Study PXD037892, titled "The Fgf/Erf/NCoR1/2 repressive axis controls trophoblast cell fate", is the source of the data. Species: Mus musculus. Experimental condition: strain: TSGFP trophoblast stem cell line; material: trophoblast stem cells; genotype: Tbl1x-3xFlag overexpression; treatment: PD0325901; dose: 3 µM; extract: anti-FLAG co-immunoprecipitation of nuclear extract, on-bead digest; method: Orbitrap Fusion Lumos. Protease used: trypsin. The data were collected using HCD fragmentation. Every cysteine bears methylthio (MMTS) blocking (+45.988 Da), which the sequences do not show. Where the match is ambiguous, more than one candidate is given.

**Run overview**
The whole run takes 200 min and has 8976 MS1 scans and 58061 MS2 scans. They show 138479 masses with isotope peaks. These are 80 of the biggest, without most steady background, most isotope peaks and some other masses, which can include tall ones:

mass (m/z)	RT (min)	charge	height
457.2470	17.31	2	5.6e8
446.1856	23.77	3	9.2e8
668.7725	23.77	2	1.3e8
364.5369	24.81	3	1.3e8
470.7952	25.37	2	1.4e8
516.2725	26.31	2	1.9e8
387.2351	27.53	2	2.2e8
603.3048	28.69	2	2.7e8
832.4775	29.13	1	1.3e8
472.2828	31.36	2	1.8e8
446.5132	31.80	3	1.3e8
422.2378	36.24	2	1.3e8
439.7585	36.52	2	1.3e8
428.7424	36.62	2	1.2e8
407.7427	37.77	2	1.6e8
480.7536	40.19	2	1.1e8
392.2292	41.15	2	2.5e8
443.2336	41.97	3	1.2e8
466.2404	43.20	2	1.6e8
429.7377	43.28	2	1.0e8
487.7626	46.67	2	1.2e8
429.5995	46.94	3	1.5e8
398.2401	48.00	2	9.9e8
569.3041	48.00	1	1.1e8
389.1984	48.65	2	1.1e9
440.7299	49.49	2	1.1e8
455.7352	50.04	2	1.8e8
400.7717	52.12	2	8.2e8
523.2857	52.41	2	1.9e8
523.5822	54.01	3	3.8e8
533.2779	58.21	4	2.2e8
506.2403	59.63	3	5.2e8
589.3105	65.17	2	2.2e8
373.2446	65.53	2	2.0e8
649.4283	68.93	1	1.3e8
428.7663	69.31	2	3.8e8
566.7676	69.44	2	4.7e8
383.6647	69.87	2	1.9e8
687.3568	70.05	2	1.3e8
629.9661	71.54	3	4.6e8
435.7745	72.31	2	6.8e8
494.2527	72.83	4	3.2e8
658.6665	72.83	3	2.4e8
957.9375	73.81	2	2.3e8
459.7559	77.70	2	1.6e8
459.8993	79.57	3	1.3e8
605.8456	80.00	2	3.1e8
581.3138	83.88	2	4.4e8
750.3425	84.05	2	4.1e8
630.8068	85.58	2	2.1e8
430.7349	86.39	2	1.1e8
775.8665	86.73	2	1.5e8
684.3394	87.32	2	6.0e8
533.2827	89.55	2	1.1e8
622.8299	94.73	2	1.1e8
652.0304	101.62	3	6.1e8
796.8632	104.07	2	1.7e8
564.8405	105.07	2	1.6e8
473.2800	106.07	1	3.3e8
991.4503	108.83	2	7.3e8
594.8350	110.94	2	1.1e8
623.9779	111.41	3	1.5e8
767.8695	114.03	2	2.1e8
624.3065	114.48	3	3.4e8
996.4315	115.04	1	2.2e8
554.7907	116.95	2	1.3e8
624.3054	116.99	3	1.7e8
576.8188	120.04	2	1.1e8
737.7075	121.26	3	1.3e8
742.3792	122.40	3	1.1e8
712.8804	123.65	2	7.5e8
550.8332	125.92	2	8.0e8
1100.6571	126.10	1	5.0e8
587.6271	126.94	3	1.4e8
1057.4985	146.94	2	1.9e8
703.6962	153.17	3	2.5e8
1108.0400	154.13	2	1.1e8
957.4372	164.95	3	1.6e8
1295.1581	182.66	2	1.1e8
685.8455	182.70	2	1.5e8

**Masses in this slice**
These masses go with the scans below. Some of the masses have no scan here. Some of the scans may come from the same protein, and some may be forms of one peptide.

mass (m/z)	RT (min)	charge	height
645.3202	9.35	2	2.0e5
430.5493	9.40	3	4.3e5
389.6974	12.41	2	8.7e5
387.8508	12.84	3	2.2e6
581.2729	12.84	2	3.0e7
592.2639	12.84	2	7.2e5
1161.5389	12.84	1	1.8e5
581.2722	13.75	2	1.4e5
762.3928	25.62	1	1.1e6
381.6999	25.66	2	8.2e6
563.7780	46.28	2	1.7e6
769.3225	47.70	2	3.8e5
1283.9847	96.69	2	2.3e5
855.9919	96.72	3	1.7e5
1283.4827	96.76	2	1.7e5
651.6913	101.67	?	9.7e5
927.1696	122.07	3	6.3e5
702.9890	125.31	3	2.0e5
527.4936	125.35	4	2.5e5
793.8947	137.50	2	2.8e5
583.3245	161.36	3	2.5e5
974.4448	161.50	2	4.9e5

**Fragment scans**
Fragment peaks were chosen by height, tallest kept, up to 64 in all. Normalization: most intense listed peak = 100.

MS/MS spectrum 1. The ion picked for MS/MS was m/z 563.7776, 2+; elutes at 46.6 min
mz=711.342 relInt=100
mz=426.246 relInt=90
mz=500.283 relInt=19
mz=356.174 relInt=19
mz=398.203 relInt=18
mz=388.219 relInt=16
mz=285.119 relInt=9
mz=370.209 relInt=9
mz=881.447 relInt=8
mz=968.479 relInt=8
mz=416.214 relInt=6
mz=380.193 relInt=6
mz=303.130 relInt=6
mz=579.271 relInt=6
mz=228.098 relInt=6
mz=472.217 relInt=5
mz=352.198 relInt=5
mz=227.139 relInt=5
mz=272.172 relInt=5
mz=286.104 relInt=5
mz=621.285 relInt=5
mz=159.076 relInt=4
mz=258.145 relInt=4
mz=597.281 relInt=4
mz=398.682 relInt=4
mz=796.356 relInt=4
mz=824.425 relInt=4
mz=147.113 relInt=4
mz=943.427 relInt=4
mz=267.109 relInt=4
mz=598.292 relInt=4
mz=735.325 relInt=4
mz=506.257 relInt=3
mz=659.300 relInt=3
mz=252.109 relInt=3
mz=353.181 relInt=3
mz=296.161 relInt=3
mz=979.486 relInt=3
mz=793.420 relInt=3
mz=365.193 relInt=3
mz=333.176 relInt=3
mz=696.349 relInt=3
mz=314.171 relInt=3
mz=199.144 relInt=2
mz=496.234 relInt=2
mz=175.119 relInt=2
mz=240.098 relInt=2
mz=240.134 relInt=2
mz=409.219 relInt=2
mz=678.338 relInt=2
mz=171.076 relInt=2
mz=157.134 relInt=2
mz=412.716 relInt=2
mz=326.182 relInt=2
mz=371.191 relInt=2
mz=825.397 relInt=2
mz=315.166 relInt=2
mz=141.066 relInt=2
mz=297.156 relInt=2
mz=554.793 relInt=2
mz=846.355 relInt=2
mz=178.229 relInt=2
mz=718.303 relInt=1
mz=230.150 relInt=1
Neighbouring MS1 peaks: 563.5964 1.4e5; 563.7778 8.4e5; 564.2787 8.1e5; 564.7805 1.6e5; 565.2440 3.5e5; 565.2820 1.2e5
Putative peptide: unidentified

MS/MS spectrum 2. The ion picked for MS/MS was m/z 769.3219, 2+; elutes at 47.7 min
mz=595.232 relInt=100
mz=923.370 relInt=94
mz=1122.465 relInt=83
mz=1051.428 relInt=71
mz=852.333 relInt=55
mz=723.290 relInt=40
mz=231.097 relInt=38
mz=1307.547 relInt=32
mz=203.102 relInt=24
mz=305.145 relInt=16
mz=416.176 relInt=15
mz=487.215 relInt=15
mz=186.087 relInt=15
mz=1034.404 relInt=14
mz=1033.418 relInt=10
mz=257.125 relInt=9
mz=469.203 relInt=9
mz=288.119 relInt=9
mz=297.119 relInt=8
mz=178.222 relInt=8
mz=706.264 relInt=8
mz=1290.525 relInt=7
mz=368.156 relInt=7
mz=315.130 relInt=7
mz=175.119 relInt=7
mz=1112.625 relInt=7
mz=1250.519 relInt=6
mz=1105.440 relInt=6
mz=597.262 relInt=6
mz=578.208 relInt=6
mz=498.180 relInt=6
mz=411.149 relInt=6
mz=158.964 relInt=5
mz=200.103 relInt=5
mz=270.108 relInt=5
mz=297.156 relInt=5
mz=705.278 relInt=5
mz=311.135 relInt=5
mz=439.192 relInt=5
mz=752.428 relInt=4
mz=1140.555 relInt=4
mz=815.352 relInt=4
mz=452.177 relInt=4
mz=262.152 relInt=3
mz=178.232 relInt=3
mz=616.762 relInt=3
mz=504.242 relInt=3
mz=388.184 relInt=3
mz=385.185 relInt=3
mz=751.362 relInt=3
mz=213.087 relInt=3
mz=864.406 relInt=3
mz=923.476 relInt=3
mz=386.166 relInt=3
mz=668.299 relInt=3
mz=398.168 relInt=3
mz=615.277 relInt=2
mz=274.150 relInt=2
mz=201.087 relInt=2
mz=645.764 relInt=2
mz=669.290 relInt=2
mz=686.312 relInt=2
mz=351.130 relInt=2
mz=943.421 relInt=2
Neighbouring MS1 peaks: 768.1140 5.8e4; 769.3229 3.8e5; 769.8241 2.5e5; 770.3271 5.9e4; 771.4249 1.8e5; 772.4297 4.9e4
Putative peptide: TEGQAQAEQPSCSR
Confidence: confident
From: RNA-binding motif protein, X-linked 2 (Rbmx2, Q8R0F5)
Peak assignments: 175.119 is y1; 186.087 is int GQ; 200.103 is int QA; 201.087 is int AE; 203.102 is a2; 213.087 is b2-H2O; 231.097 is b2; 257.125 is int GQA; 262.152 is y2; 270.108 is b3-H2O; 288.119 is b3; 297.119 is int EGQ-H2O; 315.130 is int EGQ; 385.185 is int GQAQ; 386.166 is int EGQA; 388.184 is a4; 398.168 is b4-H2O; 411.149 is y3; 416.176 is b4; 469.203 is b5-H2O; 487.215 is b5; 498.180 is y4; 578.208 is y5-NH3; 595.232 is y5; 597.262 is b6-H2O; 615.277 is b6; 616.762 is y11-H2O++; 645.764 is y12-NH3++; 668.299 is b7-H2O; 669.290 is b7-NH3; 686.312 is b7; 705.278 is y6-H2O; 706.264 is y6-NH3; 723.290 is y6; 815.352 is b8; 852.333 is y7; 923.370 is y8; 1033.418 is y9-H2O; 1034.404 is y9-NH3; 1051.428 is y9; 1105.440 is y10-NH3; 1122.465 is y10; 1250.519 is y11; 1290.525 is y12-NH3; 1307.547 is y12

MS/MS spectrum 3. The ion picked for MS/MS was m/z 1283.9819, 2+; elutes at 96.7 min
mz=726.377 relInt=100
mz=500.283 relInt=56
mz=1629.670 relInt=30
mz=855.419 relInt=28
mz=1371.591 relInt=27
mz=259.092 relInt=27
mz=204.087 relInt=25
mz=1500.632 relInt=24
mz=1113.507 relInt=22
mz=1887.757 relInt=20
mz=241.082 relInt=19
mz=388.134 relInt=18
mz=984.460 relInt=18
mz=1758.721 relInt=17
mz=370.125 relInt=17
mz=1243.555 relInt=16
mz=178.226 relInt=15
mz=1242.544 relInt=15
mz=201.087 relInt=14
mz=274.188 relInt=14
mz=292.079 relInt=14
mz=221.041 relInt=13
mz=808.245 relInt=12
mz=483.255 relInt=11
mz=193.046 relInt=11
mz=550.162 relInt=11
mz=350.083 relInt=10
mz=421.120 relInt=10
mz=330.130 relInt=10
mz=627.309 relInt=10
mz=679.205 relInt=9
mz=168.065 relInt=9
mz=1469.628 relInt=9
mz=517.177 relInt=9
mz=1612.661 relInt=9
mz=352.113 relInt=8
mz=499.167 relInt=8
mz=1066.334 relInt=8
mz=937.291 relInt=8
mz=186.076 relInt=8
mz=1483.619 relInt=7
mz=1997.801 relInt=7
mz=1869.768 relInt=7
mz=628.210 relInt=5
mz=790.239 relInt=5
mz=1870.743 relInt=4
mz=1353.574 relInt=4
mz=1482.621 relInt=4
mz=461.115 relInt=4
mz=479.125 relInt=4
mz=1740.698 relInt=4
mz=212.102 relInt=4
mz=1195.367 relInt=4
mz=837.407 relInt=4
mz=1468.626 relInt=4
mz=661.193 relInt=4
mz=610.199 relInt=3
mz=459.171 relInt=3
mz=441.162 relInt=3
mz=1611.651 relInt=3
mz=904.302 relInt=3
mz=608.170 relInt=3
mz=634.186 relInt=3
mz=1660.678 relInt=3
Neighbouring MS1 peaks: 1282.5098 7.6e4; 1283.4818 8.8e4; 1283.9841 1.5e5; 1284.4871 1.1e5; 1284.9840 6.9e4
Putative peptide: ACAEEEEEEEEEEEEPEPERV as its M+1 isotope
Confidence: confident
From: Methyl-CpG-binding domain protein 3 (Mbd3, Q9Z2D8)
Peak assignments: 193.046 is a2; 201.087 is int AE; 221.041 is b2; 241.082 is int EE-H2O; 259.092 is int EE; 274.188 is y2; 292.079 is b3; 330.130 is int AEE; 350.083 is int CAE; 370.125 is int EEE-H2O; 388.134 is int EEE; 421.120 is b4; 459.171 is int AEEE; 479.125 is int CAEE; 483.255 is y4-NH3; 500.283 is y4; 517.177 is int EEEE; 550.162 is b5; 661.193 is b6-H2O; 679.205 is b6; 726.377 is y6; 790.239 is b7-H2O; 808.245 is b7; 837.407 is y7-H2O; 855.419 is y7; 937.291 is b8; 984.460 is y8; 1066.334 is b9; 1113.507 is y9; 1195.367 is b10; 1242.544 is y10; 1243.555 is y10 13C; 1353.574 is y11-H2O; 1371.591 is y11; 1482.621 is y12-H2O; 1483.619 is y12-NH3; 1500.632 is y12; 1611.651 is y13-H2O; 1612.661 is y13-NH3; 1629.670 is y13; 1740.698 is y14-H2O; 1758.721 is y14; 1870.743 is y15-NH3; 1887.757 is y15

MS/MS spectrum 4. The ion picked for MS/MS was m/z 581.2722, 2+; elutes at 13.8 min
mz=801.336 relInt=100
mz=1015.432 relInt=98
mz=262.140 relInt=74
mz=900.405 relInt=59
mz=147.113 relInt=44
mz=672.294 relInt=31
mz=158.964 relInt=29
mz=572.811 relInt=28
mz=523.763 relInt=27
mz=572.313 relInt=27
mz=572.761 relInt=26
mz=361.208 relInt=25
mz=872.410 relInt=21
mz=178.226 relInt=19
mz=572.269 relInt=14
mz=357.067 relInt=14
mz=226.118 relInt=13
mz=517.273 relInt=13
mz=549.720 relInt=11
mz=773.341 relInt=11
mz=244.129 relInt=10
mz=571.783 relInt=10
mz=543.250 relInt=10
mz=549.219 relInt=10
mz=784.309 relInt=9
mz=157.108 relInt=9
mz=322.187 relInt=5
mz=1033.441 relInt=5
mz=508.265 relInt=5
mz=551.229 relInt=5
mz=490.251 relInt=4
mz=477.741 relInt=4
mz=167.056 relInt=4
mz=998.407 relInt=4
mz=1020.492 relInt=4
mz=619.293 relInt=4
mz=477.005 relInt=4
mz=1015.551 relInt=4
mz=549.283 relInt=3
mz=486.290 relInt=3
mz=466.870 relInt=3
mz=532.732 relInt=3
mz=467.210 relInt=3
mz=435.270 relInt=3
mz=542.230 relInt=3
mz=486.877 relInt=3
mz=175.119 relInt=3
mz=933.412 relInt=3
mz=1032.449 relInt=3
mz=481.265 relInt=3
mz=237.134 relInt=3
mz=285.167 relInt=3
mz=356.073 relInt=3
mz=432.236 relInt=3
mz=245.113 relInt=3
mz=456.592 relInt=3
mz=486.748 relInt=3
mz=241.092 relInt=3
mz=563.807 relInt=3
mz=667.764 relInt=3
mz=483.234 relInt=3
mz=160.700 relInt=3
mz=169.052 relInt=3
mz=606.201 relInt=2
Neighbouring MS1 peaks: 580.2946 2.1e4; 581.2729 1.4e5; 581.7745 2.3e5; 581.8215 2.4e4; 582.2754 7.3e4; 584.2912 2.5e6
Putative peptide: RQEEEEVDK
Confidence: confident
From: G protein pathway suppressor 2 (Gps2, Q921N8)
Peak assignments: 147.113 is y1; 244.129 is y2-H2O; 245.113 is y2-NH3; 262.140 is y2; 285.167 is b2; 361.208 is y3; 490.251 is y4; 543.250 is b4; 572.269 is prec-H2O++; 572.761 is prec-NH3++; 619.293 is y5; 672.294 is b5; 773.341 is a6; 784.309 is b6-NH3; 801.336 is b6; 872.410 is a7; 900.405 is b7; 998.407 is b8-NH3; 1015.432 is b8

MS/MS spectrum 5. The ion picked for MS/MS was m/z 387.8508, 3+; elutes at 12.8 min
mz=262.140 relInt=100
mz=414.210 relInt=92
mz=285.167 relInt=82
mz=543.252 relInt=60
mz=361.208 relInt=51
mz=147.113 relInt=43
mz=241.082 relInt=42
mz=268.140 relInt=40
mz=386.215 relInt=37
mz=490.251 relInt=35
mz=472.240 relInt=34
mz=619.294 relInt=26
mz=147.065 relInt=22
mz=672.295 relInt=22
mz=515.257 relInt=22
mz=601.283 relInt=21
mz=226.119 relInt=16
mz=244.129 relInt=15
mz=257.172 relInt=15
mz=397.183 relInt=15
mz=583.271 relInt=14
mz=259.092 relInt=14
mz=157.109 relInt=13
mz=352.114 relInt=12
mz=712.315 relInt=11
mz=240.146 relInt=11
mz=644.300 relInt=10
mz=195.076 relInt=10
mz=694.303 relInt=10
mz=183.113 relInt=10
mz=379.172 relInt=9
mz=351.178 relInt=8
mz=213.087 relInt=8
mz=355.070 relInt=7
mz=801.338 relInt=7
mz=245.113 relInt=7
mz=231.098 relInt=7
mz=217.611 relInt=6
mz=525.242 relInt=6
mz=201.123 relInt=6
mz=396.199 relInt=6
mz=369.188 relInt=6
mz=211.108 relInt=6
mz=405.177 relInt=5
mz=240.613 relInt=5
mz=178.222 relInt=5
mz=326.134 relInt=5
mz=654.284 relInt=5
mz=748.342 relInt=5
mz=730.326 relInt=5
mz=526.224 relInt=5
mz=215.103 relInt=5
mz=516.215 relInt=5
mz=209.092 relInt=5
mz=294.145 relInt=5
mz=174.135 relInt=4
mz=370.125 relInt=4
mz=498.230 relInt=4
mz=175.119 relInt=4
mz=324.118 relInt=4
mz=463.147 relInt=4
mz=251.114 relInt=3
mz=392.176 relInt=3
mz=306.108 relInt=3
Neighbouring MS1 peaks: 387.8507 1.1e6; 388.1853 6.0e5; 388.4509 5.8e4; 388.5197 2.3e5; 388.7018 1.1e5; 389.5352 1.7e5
Same neutral mass as scan 4, in a different charge state. The peaks in common include that scan's b4, b5, b6, y1, y2, y3, y4 and y5.
Putative peptide: RQEEEEVDK
Confidence: confident
From: G protein pathway suppressor 2 (Gps2, Q921N8)
Peak assignments: 147.113 is y1; 215.103 is int VD; 231.098 is int EE-CO; 241.082 is int EE-H2O; 244.129 is y2-H2O; 245.113 is y2-NH3; 257.172 is a2; 259.092 is int EE; 262.140 is y2; 268.140 is b2-NH3; 285.167 is b2; 361.208 is y3; 386.215 is a3; 396.199 is b3-H2O; 397.183 is b3-NH3; 414.210 is b3; 472.240 is y4-H2O; 490.251 is y4; 515.257 is a4; 525.242 is b4-H2O; 526.224 is b4-NH3; 543.252 is b4; 601.283 is y5-H2O; 619.294 is y5; 644.300 is a5; 654.284 is b5-H2O; 672.295 is b5; 730.326 is y6-H2O; 748.342 is y6; 801.338 is b6

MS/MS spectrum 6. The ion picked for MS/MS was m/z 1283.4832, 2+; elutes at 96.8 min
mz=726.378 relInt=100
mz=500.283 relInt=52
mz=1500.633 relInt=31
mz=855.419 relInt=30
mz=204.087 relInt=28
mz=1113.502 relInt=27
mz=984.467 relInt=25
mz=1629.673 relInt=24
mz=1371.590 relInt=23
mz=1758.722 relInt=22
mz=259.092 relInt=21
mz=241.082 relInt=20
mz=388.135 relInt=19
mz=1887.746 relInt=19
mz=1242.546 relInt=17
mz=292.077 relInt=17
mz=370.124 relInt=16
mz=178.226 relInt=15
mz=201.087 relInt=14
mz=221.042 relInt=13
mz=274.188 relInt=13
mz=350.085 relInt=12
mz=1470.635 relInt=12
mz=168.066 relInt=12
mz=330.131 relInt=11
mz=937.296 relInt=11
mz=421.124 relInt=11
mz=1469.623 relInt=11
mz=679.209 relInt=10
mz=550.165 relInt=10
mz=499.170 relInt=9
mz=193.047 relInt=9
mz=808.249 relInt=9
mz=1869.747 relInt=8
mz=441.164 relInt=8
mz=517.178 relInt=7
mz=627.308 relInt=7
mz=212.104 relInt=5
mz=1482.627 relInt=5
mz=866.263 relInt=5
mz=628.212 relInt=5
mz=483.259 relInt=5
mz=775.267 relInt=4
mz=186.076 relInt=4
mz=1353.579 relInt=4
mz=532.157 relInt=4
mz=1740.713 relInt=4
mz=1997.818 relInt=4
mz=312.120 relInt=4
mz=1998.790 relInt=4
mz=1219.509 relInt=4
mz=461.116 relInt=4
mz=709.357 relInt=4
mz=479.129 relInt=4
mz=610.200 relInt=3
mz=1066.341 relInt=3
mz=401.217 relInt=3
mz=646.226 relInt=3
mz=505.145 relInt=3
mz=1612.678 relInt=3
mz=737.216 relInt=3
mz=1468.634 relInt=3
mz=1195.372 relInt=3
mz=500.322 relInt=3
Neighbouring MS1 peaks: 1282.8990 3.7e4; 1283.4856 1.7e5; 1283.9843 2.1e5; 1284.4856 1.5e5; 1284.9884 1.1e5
Putative peptide: ACAEEEEEEEEEEEEPEPERV
Confidence: confident
From: Methyl-CpG-binding domain protein 3 (Mbd3, Q9Z2D8)
Peak assignments: 193.047 is a2; 201.087 is int AE; 221.042 is b2; 241.082 is int EE-H2O; 259.092 is int EE; 274.188 is y2; 292.077 is b3; 312.120 is int AEE-H2O; 330.131 is int AEE; 350.085 is int CAE; 370.124 is int EEE-H2O; 388.135 is int EEE; 421.124 is b4; 479.129 is int CAEE; 483.259 is y4-NH3; 500.283 is y4; 517.178 is int EEEE; 532.157 is b5-H2O; 550.165 is b5; 679.209 is b6; 709.357 is y6-NH3; 726.378 is y6; 808.249 is b7; 855.419 is y7; 937.296 is b8; 984.467 is y8; 1066.341 is b9; 1113.502 is y9; 1195.372 is b10; 1242.546 is y10; 1353.579 is y11-H2O; 1371.590 is y11; 1482.627 is y12-H2O; 1500.633 is y12; 1629.673 is y13; 1740.713 is y14-H2O; 1758.722 is y14; 1869.747 is y15-H2O; 1887.746 is y15; 1998.790 is y16-H2O

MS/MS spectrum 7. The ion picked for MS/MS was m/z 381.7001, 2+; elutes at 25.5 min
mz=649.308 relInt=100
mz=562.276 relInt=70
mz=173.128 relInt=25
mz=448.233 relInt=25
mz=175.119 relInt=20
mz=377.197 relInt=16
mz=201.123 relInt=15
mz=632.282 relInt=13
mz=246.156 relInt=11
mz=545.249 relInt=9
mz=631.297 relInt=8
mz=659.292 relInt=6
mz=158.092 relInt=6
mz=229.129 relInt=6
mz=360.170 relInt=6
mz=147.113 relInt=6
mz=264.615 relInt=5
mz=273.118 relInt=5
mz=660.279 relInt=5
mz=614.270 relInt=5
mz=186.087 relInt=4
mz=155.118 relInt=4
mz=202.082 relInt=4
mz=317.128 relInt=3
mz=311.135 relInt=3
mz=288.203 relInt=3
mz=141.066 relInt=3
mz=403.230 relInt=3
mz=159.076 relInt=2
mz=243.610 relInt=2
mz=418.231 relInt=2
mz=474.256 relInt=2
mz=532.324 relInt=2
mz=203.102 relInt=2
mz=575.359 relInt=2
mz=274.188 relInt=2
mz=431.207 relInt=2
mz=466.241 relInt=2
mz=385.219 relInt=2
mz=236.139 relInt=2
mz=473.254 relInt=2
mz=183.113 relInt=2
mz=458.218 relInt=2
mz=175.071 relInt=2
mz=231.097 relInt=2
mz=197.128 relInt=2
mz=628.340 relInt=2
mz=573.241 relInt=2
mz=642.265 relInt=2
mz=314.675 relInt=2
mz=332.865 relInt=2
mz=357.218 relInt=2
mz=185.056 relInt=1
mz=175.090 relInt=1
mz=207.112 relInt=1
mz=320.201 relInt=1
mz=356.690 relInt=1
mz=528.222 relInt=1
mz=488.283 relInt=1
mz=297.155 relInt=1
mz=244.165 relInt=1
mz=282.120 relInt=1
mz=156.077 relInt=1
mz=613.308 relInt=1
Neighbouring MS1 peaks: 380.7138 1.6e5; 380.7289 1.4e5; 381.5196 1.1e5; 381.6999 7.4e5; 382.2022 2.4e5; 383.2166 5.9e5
Putative peptide: LSNAMAR
Confidence: confident
From: G protein pathway suppressor 2 (Gps2, Q921N8)
Peak assignments: 158.092 is y1-NH3; 173.128 is a2; 175.119 is y1; 183.113 is b2-H2O; 186.087 is int NA; 201.123 is b2; 202.082 is int SN; 229.129 is y2-NH3; 246.156 is y2; 273.118 is int SNA; 297.155 is b3-H2O; 317.128 is int NAM; 360.170 is y3-NH3; 377.197 is y3; 431.207 is y4-NH3; 448.233 is y4; 545.249 is y5-NH3; 562.276 is y5; 631.297 is y6-H2O; 632.282 is y6-NH3; 649.308 is y6

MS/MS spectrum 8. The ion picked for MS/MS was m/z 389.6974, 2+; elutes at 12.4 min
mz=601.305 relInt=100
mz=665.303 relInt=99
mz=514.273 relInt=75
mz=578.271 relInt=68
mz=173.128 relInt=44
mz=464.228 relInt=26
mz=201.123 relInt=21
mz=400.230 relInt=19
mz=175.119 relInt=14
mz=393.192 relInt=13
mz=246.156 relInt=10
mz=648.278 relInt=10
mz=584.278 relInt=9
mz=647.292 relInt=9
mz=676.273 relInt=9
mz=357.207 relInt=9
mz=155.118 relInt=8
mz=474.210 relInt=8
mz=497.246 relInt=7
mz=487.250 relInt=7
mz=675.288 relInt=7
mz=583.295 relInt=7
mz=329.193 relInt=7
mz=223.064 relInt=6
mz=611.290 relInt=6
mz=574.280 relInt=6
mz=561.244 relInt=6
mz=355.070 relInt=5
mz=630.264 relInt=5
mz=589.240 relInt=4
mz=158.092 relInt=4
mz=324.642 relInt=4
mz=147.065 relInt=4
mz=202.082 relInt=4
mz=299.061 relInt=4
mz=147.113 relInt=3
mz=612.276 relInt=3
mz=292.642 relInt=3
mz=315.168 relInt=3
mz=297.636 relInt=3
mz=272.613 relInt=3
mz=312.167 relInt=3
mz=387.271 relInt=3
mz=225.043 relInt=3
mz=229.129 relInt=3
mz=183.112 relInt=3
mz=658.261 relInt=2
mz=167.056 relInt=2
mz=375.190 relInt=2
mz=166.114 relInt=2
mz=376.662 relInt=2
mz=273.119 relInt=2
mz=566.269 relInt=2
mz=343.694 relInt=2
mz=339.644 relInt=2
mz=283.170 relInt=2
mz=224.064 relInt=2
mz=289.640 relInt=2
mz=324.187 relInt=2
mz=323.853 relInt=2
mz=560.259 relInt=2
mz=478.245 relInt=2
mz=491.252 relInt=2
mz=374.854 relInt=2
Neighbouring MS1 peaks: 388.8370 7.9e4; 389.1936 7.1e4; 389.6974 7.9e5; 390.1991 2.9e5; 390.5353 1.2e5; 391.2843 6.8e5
Relative to scan 7, the neutral mass is about 15.99 Da heavier. Recurring here: scan 7's b2, y1 and y2. Shifted by that mass: scan 7's y3 to 393.192, y4 to 464.228, y5 to 578.271, y6 to 665.303.
Putative peptide: LSNAM[Oxidation]AR
Confidence: confident
From: G protein pathway suppressor 2 (Gps2, Q921N8)
Peak assignments: 158.092 is y1-NH3; 173.128 is a2; 175.119 is y1; 183.112 is b2-H2O; 201.123 is b2; 202.082 is int SN; 229.129 is y2-NH3; 246.156 is y2; 273.119 is int SNA; 289.640 is y5++; 315.168 is b3; 324.642 is y6-NH3++; 329.193 is y3-CH4SO; 393.192 is y3; 400.230 is y4-CH4SO; 464.228 is y4; 514.273 is y5-CH4SO; 561.244 is y5-NH3; 578.271 is y5; 601.305 is y6-CH4SO; 647.292 is y6-H2O; 648.278 is y6-NH3; 665.303 is y6

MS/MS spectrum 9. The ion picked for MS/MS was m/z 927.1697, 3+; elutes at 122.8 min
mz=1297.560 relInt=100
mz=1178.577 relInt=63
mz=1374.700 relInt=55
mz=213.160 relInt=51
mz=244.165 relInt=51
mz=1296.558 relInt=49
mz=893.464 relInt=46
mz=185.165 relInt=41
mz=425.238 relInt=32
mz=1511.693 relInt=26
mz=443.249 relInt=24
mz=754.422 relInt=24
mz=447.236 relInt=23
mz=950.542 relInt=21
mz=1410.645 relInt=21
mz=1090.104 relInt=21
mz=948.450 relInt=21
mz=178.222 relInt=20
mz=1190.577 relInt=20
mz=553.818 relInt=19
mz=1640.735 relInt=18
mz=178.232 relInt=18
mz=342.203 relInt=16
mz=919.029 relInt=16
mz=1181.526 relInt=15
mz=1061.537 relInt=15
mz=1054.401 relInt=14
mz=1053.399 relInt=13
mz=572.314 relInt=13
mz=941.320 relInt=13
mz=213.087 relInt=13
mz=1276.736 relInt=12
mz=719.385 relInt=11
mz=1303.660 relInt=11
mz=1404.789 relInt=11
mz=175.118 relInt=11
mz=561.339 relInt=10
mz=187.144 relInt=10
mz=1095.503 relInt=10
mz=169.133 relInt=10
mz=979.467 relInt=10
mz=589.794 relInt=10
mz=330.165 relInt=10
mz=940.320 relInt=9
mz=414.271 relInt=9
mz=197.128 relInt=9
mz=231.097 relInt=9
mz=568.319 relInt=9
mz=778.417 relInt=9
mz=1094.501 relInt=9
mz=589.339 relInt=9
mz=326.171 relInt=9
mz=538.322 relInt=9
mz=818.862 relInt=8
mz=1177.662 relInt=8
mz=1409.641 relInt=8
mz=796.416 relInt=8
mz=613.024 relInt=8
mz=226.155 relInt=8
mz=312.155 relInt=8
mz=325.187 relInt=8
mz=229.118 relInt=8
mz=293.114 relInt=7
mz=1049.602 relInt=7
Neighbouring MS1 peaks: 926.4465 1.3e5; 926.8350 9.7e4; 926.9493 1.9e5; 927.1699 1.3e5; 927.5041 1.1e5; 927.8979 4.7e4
Putative peptide: unknown

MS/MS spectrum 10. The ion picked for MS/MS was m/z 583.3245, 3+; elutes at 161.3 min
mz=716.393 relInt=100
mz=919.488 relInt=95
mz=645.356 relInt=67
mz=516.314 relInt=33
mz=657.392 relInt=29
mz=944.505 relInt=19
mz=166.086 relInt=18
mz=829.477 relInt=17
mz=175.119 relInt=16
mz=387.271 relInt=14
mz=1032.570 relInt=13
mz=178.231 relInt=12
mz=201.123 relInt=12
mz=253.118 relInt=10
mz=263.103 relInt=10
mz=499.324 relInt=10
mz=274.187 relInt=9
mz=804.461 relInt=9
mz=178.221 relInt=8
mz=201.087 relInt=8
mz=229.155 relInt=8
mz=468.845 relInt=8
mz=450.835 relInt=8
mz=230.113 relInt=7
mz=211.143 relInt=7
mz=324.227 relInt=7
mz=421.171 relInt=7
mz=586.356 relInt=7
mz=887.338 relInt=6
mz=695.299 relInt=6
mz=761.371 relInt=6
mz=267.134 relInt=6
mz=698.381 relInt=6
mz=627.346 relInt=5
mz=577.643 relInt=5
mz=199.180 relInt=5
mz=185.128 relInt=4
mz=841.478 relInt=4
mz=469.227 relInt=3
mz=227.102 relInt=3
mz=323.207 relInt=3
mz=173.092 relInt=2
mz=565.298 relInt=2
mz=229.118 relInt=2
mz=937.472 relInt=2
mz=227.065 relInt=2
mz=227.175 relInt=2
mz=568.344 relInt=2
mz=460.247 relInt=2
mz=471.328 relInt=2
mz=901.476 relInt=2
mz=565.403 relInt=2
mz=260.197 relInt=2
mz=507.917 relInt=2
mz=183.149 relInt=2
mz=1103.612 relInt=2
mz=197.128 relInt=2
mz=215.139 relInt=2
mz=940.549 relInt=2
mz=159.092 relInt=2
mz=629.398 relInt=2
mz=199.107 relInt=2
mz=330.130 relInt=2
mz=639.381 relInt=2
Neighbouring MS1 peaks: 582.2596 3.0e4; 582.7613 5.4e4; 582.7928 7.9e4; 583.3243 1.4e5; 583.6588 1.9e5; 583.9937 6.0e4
Putative peptide: KLSGLSAFDIAEELVR
Confidence: confident
From: Methyl-CpG-binding domain protein 3 (Mbd3, Q9Z2D8)
Peak assignments: 173.092 is int AE-CO; 175.119 is y1; 185.128 is int IA; 201.087 is int AE; 201.123 is int LS; 229.118 is int DI; 263.103 is int FD; 274.187 is y2; 330.130 is int AEE; 387.271 is y3; 421.171 is int SAFD; 460.247 is b9++; 471.328 is a5; 499.324 is b5; 516.314 is y4; 568.344 is b6-H2O; 577.643 is prec-NH3+++; 586.356 is b6; 627.346 is y5-H2O; 629.398 is a7; 639.381 is b7-H2O; 645.356 is y5; 657.392 is b7; 698.381 is y6-H2O; 716.393 is y6; 804.461 is b8; 829.477 is y7; 901.476 is b9-H2O; 919.488 is b9; 944.505 is y8; 1032.570 is b10; 1103.612 is b11

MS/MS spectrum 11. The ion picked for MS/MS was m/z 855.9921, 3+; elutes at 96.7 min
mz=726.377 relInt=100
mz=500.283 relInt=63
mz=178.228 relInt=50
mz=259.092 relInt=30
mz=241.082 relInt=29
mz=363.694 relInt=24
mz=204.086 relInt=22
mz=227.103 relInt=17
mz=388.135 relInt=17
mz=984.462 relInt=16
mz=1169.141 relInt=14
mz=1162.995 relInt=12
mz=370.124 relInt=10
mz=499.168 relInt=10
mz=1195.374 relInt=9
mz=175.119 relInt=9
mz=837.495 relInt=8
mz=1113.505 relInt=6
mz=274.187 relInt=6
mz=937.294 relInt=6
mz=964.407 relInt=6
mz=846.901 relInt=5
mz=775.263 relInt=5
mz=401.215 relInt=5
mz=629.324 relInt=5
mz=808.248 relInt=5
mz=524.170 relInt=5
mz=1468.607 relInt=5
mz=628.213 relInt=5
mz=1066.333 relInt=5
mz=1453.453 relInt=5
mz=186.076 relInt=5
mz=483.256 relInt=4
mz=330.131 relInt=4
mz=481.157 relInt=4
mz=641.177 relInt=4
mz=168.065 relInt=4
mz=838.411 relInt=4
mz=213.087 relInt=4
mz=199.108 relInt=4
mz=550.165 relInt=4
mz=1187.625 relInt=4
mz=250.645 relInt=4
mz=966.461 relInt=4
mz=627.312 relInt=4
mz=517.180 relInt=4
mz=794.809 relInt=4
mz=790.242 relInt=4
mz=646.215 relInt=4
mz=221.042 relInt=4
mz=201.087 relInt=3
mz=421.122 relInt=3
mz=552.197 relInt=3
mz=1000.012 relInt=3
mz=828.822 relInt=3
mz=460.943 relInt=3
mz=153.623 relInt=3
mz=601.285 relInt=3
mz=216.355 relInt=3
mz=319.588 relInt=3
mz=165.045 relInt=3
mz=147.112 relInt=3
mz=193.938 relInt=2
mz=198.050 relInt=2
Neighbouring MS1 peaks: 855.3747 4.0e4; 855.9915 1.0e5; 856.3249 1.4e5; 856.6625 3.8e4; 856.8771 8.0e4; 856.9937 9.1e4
The same neutral mass as scan 6, in a different charge state and at about the same time. Recurring here: that scan's b8, b9, b10, y2, y4, y6, y8 and y9.
Putative peptide: ACAEEEEEEEEEEEEPEPERV
Confidence: confident
From: Methyl-CpG-binding domain protein 3 (Mbd3, Q9Z2D8)
Peak assignments: 199.108 is int EP-CO; 201.087 is int AE; 221.042 is b2; 227.103 is int EP; 241.082 is int EE-H2O; 250.645 is y4++; 259.092 is int EE; 274.187 is y2; 330.131 is int AEE; 363.694 is y6++; 370.124 is int EEE-H2O; 388.135 is int EEE; 421.122 is b4; 483.256 is y4-NH3; 500.283 is y4; 517.180 is int EEEE; 550.165 is b5; 629.324 is y5; 726.377 is y6; 790.242 is b7-H2O; 808.248 is b7; 937.294 is b8; 966.461 is y8-H2O; 984.462 is y8; 1066.333 is b9; 1113.505 is y9; 1195.374 is b10; 1453.453 is b12

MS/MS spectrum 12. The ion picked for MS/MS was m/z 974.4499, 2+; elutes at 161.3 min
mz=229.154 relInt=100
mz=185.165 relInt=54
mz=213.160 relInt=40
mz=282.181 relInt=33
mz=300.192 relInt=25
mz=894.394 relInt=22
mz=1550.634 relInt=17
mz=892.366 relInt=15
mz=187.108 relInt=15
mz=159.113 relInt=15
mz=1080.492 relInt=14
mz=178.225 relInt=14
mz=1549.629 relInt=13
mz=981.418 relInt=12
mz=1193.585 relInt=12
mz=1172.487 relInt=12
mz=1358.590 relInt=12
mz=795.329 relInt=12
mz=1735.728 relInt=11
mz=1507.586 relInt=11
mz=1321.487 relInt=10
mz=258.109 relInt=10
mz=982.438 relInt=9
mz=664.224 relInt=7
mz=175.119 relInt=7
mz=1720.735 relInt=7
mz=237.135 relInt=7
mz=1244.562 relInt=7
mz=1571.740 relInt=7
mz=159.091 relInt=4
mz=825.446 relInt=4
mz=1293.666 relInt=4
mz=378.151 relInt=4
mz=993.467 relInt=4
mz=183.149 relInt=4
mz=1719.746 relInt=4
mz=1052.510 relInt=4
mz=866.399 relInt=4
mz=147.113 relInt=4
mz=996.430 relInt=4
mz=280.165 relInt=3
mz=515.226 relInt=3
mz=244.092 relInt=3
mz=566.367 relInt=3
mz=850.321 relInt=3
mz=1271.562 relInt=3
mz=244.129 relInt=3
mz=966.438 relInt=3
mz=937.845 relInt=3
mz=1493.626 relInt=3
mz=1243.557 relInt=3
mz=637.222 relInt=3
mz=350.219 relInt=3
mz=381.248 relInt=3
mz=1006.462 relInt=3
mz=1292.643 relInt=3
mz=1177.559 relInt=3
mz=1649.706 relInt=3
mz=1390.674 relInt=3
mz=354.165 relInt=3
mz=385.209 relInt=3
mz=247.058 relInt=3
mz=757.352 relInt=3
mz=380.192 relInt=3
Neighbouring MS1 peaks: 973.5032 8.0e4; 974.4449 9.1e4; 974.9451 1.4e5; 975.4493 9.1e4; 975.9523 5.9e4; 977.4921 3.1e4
Putative peptide: IVSVGDDQEIHVYDCPI
Confidence: confident
From: Superkiller complex protein 8 (Skic8, Q9ERF3)
Peak assignments: 159.113 is int VS-CO; 185.165 is a2; 187.108 is int VS; 213.160 is b2; 229.154 is y2; 237.135 is int HV; 244.092 is int DQ; 244.129 is int SVG; 247.058 is int CP; 258.109 is int QE; 282.181 is b3-H2O; 300.192 is b3; 350.219 is int IHV; 378.151 is y3; 380.192 is int EIH; 381.248 is b4-H2O; 515.226 is int HVYD; 892.366 is y7; 1193.585 is b11; 1292.643 is b12; 1549.629 is y13; 1550.634 is y13 13C; 1719.746 is b15; 1720.735 is b15 13C; 1735.728 is y15

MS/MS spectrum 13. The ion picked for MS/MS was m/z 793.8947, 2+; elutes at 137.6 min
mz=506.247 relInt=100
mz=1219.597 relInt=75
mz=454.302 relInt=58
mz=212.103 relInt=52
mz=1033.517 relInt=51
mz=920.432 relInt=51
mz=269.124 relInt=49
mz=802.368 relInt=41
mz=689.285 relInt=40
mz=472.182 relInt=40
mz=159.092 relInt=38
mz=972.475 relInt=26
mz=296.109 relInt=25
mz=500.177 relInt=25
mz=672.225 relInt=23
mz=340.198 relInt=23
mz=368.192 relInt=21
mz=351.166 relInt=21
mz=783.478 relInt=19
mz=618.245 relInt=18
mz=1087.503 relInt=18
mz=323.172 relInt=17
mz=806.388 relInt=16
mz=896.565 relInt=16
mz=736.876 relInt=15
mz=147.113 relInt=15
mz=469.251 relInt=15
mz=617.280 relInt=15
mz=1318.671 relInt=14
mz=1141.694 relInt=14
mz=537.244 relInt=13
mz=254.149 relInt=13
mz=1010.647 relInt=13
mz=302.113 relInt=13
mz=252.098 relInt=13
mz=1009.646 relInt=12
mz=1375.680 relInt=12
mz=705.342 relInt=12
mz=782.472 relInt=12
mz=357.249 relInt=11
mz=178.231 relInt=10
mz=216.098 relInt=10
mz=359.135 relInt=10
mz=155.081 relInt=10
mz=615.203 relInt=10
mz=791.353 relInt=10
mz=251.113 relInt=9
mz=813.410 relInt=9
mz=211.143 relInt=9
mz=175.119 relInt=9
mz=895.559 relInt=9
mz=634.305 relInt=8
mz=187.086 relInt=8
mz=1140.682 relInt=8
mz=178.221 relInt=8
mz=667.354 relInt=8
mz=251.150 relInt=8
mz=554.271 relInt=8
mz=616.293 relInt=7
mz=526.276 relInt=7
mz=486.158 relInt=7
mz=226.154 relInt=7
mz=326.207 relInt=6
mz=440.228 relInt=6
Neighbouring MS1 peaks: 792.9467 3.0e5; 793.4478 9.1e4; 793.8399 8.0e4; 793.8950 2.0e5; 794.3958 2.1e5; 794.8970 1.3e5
Putative peptide: NPGVWLNTAQPLCK
Confidence: confident
From: Methyl-CpG-binding domain protein 3 (Mbd3, Q9Z2D8)
Peak assignments: 147.113 is y1; 155.081 is int PG; 159.092 is imm. W; 211.143 is int PL; 212.103 is b2; 216.098 is int NT; 251.113 is b3-H2O; 252.098 is b3-NH3; 254.149 is int PGV; 269.124 is b3; 296.109 is y2; 340.198 is a4; 351.166 is b4-NH3; 368.192 is b4; 440.228 is int PGVW; 506.247 is y4; 526.276 is a5; 537.244 is b5-NH3; 554.271 is b5; 617.280 is y5-NH3; 634.305 is y5; 667.354 is b6; 705.342 is y6; 736.876 is y13++; 806.388 is y7; 920.432 is y8; 1033.517 is y9; 1219.597 is y10; 1318.671 is y11; 1375.680 is y12
Probably co-isolated: ASTNAMLISAGLPPLK, charge 2, m/z 792.45; its peaks: 357.249 is y3; 454.302 is y4; 782.472 is y8; 895.559 is y9

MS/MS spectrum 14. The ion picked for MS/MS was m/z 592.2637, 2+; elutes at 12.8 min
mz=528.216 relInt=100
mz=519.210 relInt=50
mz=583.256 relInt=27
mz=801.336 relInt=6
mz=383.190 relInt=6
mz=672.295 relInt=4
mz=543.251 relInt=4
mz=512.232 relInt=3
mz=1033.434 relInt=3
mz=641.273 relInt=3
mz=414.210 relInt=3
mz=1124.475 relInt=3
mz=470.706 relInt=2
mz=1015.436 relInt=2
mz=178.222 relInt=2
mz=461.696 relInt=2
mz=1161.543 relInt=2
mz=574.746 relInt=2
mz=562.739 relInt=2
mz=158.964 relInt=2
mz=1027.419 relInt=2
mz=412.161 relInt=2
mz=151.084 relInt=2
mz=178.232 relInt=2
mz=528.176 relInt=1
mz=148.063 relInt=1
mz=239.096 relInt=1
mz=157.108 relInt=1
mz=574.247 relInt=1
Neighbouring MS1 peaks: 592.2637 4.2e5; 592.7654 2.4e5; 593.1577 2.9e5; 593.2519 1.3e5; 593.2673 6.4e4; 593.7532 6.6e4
Relative to scan 5, this peptide measures about 21.98 Da heavier. The peaks in common include scan 5's b3, b4, b5 and b6. Moved by the same mass: that scan's y3 to 383.190, y4 to 512.232, y5 to 641.273.
Putative peptide: RQEEEEVDK and a sodium ion in place of a proton (+21.982 Da), position not fixed by the fragments
Confidence: fairly confident
From: G protein pathway suppressor 2 (Gps2, Q921N8)
Peak assignments: 383.190 is y3; 414.210 is b3; 512.232 is y4; 519.210 is b8++; 543.251 is b4; 583.256 is prec-H2O++; 641.273 is y5; 672.295 is b5; 801.336 is b6; 1027.419 is y8

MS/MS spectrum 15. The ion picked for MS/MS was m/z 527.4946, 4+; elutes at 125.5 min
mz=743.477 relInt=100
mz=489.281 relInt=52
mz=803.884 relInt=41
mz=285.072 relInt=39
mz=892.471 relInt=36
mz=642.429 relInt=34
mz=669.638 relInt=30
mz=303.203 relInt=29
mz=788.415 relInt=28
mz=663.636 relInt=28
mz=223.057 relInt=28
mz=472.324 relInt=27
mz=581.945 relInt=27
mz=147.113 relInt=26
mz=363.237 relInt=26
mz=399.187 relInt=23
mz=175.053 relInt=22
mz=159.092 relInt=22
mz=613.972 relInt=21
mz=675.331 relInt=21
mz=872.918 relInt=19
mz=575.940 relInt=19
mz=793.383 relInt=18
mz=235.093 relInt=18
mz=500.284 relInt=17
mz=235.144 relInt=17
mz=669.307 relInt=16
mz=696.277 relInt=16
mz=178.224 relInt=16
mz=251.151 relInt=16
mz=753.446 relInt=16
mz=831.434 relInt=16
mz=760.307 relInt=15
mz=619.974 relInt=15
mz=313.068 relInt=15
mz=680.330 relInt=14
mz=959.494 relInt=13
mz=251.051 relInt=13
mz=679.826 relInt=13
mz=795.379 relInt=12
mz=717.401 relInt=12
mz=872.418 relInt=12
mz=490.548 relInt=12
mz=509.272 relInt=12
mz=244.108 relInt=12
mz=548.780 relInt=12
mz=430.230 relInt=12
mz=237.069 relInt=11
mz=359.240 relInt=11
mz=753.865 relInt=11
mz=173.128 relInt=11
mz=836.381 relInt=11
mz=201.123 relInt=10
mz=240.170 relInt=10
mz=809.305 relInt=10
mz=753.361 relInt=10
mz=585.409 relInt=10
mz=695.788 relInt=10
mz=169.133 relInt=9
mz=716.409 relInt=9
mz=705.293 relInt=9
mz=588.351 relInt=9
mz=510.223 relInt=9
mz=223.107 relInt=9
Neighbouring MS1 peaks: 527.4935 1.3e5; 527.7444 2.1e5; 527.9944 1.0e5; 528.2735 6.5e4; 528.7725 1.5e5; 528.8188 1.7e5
Putative peptide: TCIHTFFDHQDQVWGVK
Confidence: confident
From: Superkiller complex protein 8 (Skic8, Q9ERF3)
Peak assignments: 147.113 is y1; 159.092 is imm. W; 223.057 is a2; 251.051 is b2; 303.203 is y3; 489.281 is y4; 548.780 is y9++; 581.945 is y14+++; 588.351 is y5; 669.307 is y16+++; 669.638 is y16+++ 13C; 679.826 is y11++; 680.330 is y11++ 13C; 696.277 is b11++; 716.409 is y6; 753.361 is y12++; 753.865 is y12++ 13C; 760.307 is b12++; 795.379 is y13-NH3++; 803.884 is y13++; 831.434 is y7; 872.418 is y14++; 872.918 is y14++ 13C; 959.494 is y8

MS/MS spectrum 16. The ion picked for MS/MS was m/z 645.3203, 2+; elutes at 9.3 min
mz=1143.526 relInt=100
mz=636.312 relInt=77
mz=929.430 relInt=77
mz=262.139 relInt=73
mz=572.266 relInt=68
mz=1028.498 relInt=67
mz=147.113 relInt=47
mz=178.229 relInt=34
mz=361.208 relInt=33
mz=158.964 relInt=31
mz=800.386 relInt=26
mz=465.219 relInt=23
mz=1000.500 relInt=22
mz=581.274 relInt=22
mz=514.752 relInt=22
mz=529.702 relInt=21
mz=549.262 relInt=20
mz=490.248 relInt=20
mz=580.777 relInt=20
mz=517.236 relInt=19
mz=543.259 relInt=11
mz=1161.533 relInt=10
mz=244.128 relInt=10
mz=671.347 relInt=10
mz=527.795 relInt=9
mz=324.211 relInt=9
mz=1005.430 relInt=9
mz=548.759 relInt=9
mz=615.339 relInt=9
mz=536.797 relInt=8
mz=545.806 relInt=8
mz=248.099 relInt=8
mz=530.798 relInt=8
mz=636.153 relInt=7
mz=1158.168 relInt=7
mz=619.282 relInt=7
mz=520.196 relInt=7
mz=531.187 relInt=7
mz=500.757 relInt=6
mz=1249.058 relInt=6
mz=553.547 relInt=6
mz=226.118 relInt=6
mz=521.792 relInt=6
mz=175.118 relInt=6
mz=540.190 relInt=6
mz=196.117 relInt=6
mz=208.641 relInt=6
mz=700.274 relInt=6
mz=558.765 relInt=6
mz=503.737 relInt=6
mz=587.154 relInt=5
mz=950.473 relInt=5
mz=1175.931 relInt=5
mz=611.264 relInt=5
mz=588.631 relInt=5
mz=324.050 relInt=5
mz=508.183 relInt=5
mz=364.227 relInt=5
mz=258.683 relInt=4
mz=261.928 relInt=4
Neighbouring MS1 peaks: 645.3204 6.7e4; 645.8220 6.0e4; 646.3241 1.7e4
Relative to scan 5, this peptide measures about 128.10 Da heavier. The peaks in common include scan 5's y1, y2, y3 and y4. Shifted by that mass: that scan's b4 to 671.347 (b5 here), b5 to 800.386 (b6 here), b6 to 929.430 (b7 here).
Putative peptide: KRQEEEEVDK
Confidence: confident
From: G protein pathway suppressor 2 (Gps2, Q921N8)
Peak assignments: 147.113 is y1; 244.128 is y2-H2O; 262.139 is y2; 361.208 is y3; 465.219 is b7++; 490.248 is y4; 514.752 is b8++; 572.266 is b9++; 581.274 is y9++; 636.312 is prec-H2O++; 671.347 is b5; 800.386 is b6; 929.430 is b7; 1000.500 is a8; 1005.430 is y8; 1028.498 is b8; 1143.526 is b9; 1161.533 is y9

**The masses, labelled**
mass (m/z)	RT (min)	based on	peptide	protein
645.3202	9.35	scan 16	KRQEEEEVDK	Gps2
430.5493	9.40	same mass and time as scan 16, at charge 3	KRQEEEEVDK	Gps2
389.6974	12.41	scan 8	LSNAM[Oxidation]AR	Gps2
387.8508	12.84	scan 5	RQEEEEVDK	Gps2
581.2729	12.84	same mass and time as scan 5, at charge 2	RQEEEEVDK	Gps2
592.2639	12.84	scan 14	RQEEEEVDK with a sodium ion in place of a proton (+21.982 Da); the site is not settled	Gps2
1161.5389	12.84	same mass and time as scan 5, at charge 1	RQEEEEVDK	Gps2
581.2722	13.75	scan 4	RQEEEEVDK	Gps2
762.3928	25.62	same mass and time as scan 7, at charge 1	LSNAMAR	Gps2
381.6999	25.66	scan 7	LSNAMAR	Gps2
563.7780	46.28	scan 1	unknown	-
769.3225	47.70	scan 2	TEGQAQAEQPSCSR	Rbmx2
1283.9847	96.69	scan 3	ACAEEEEEEEEEEEEPEPERV as its M+1 isotope	Mbd3
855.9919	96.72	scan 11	ACAEEEEEEEEEEEEPEPERV	Mbd3
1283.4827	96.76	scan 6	ACAEEEEEEEEEEEEPEPERV	Mbd3
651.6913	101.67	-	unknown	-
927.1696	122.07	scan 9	unknown	-
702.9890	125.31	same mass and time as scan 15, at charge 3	TCIHTFFDHQDQVWGVK	Skic8
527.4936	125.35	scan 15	TCIHTFFDHQDQVWGVK	Skic8
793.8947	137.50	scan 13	NPGVWLNTAQPLCK	Mbd3
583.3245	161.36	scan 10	KLSGLSAFDIAEELVR	Mbd3
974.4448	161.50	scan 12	IVSVGDDQEIHVYDCPI	Skic8

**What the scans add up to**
- Scans 3, 6, 10, 11 and 13: 3 peptides of Methyl-CpG-binding domain protein 3 (Mbd3, Q9Z2D8). These scans cover residues 142-157, 203-216 and 265-285 of its 285 residues.
- Scans 4, 5, 7, 8, 14 and 16: 3 peptides of G protein pathway suppressor 2 (Gps2, Q921N8). These scans cover residues 10-16 and 29-38 of its 327 residues.
- Scans 12 and 15: 2 peptides of Superkiller complex protein 8 (Skic8, Q9ERF3). These scans cover residues 265-281 and 289-305 of its 305 residues.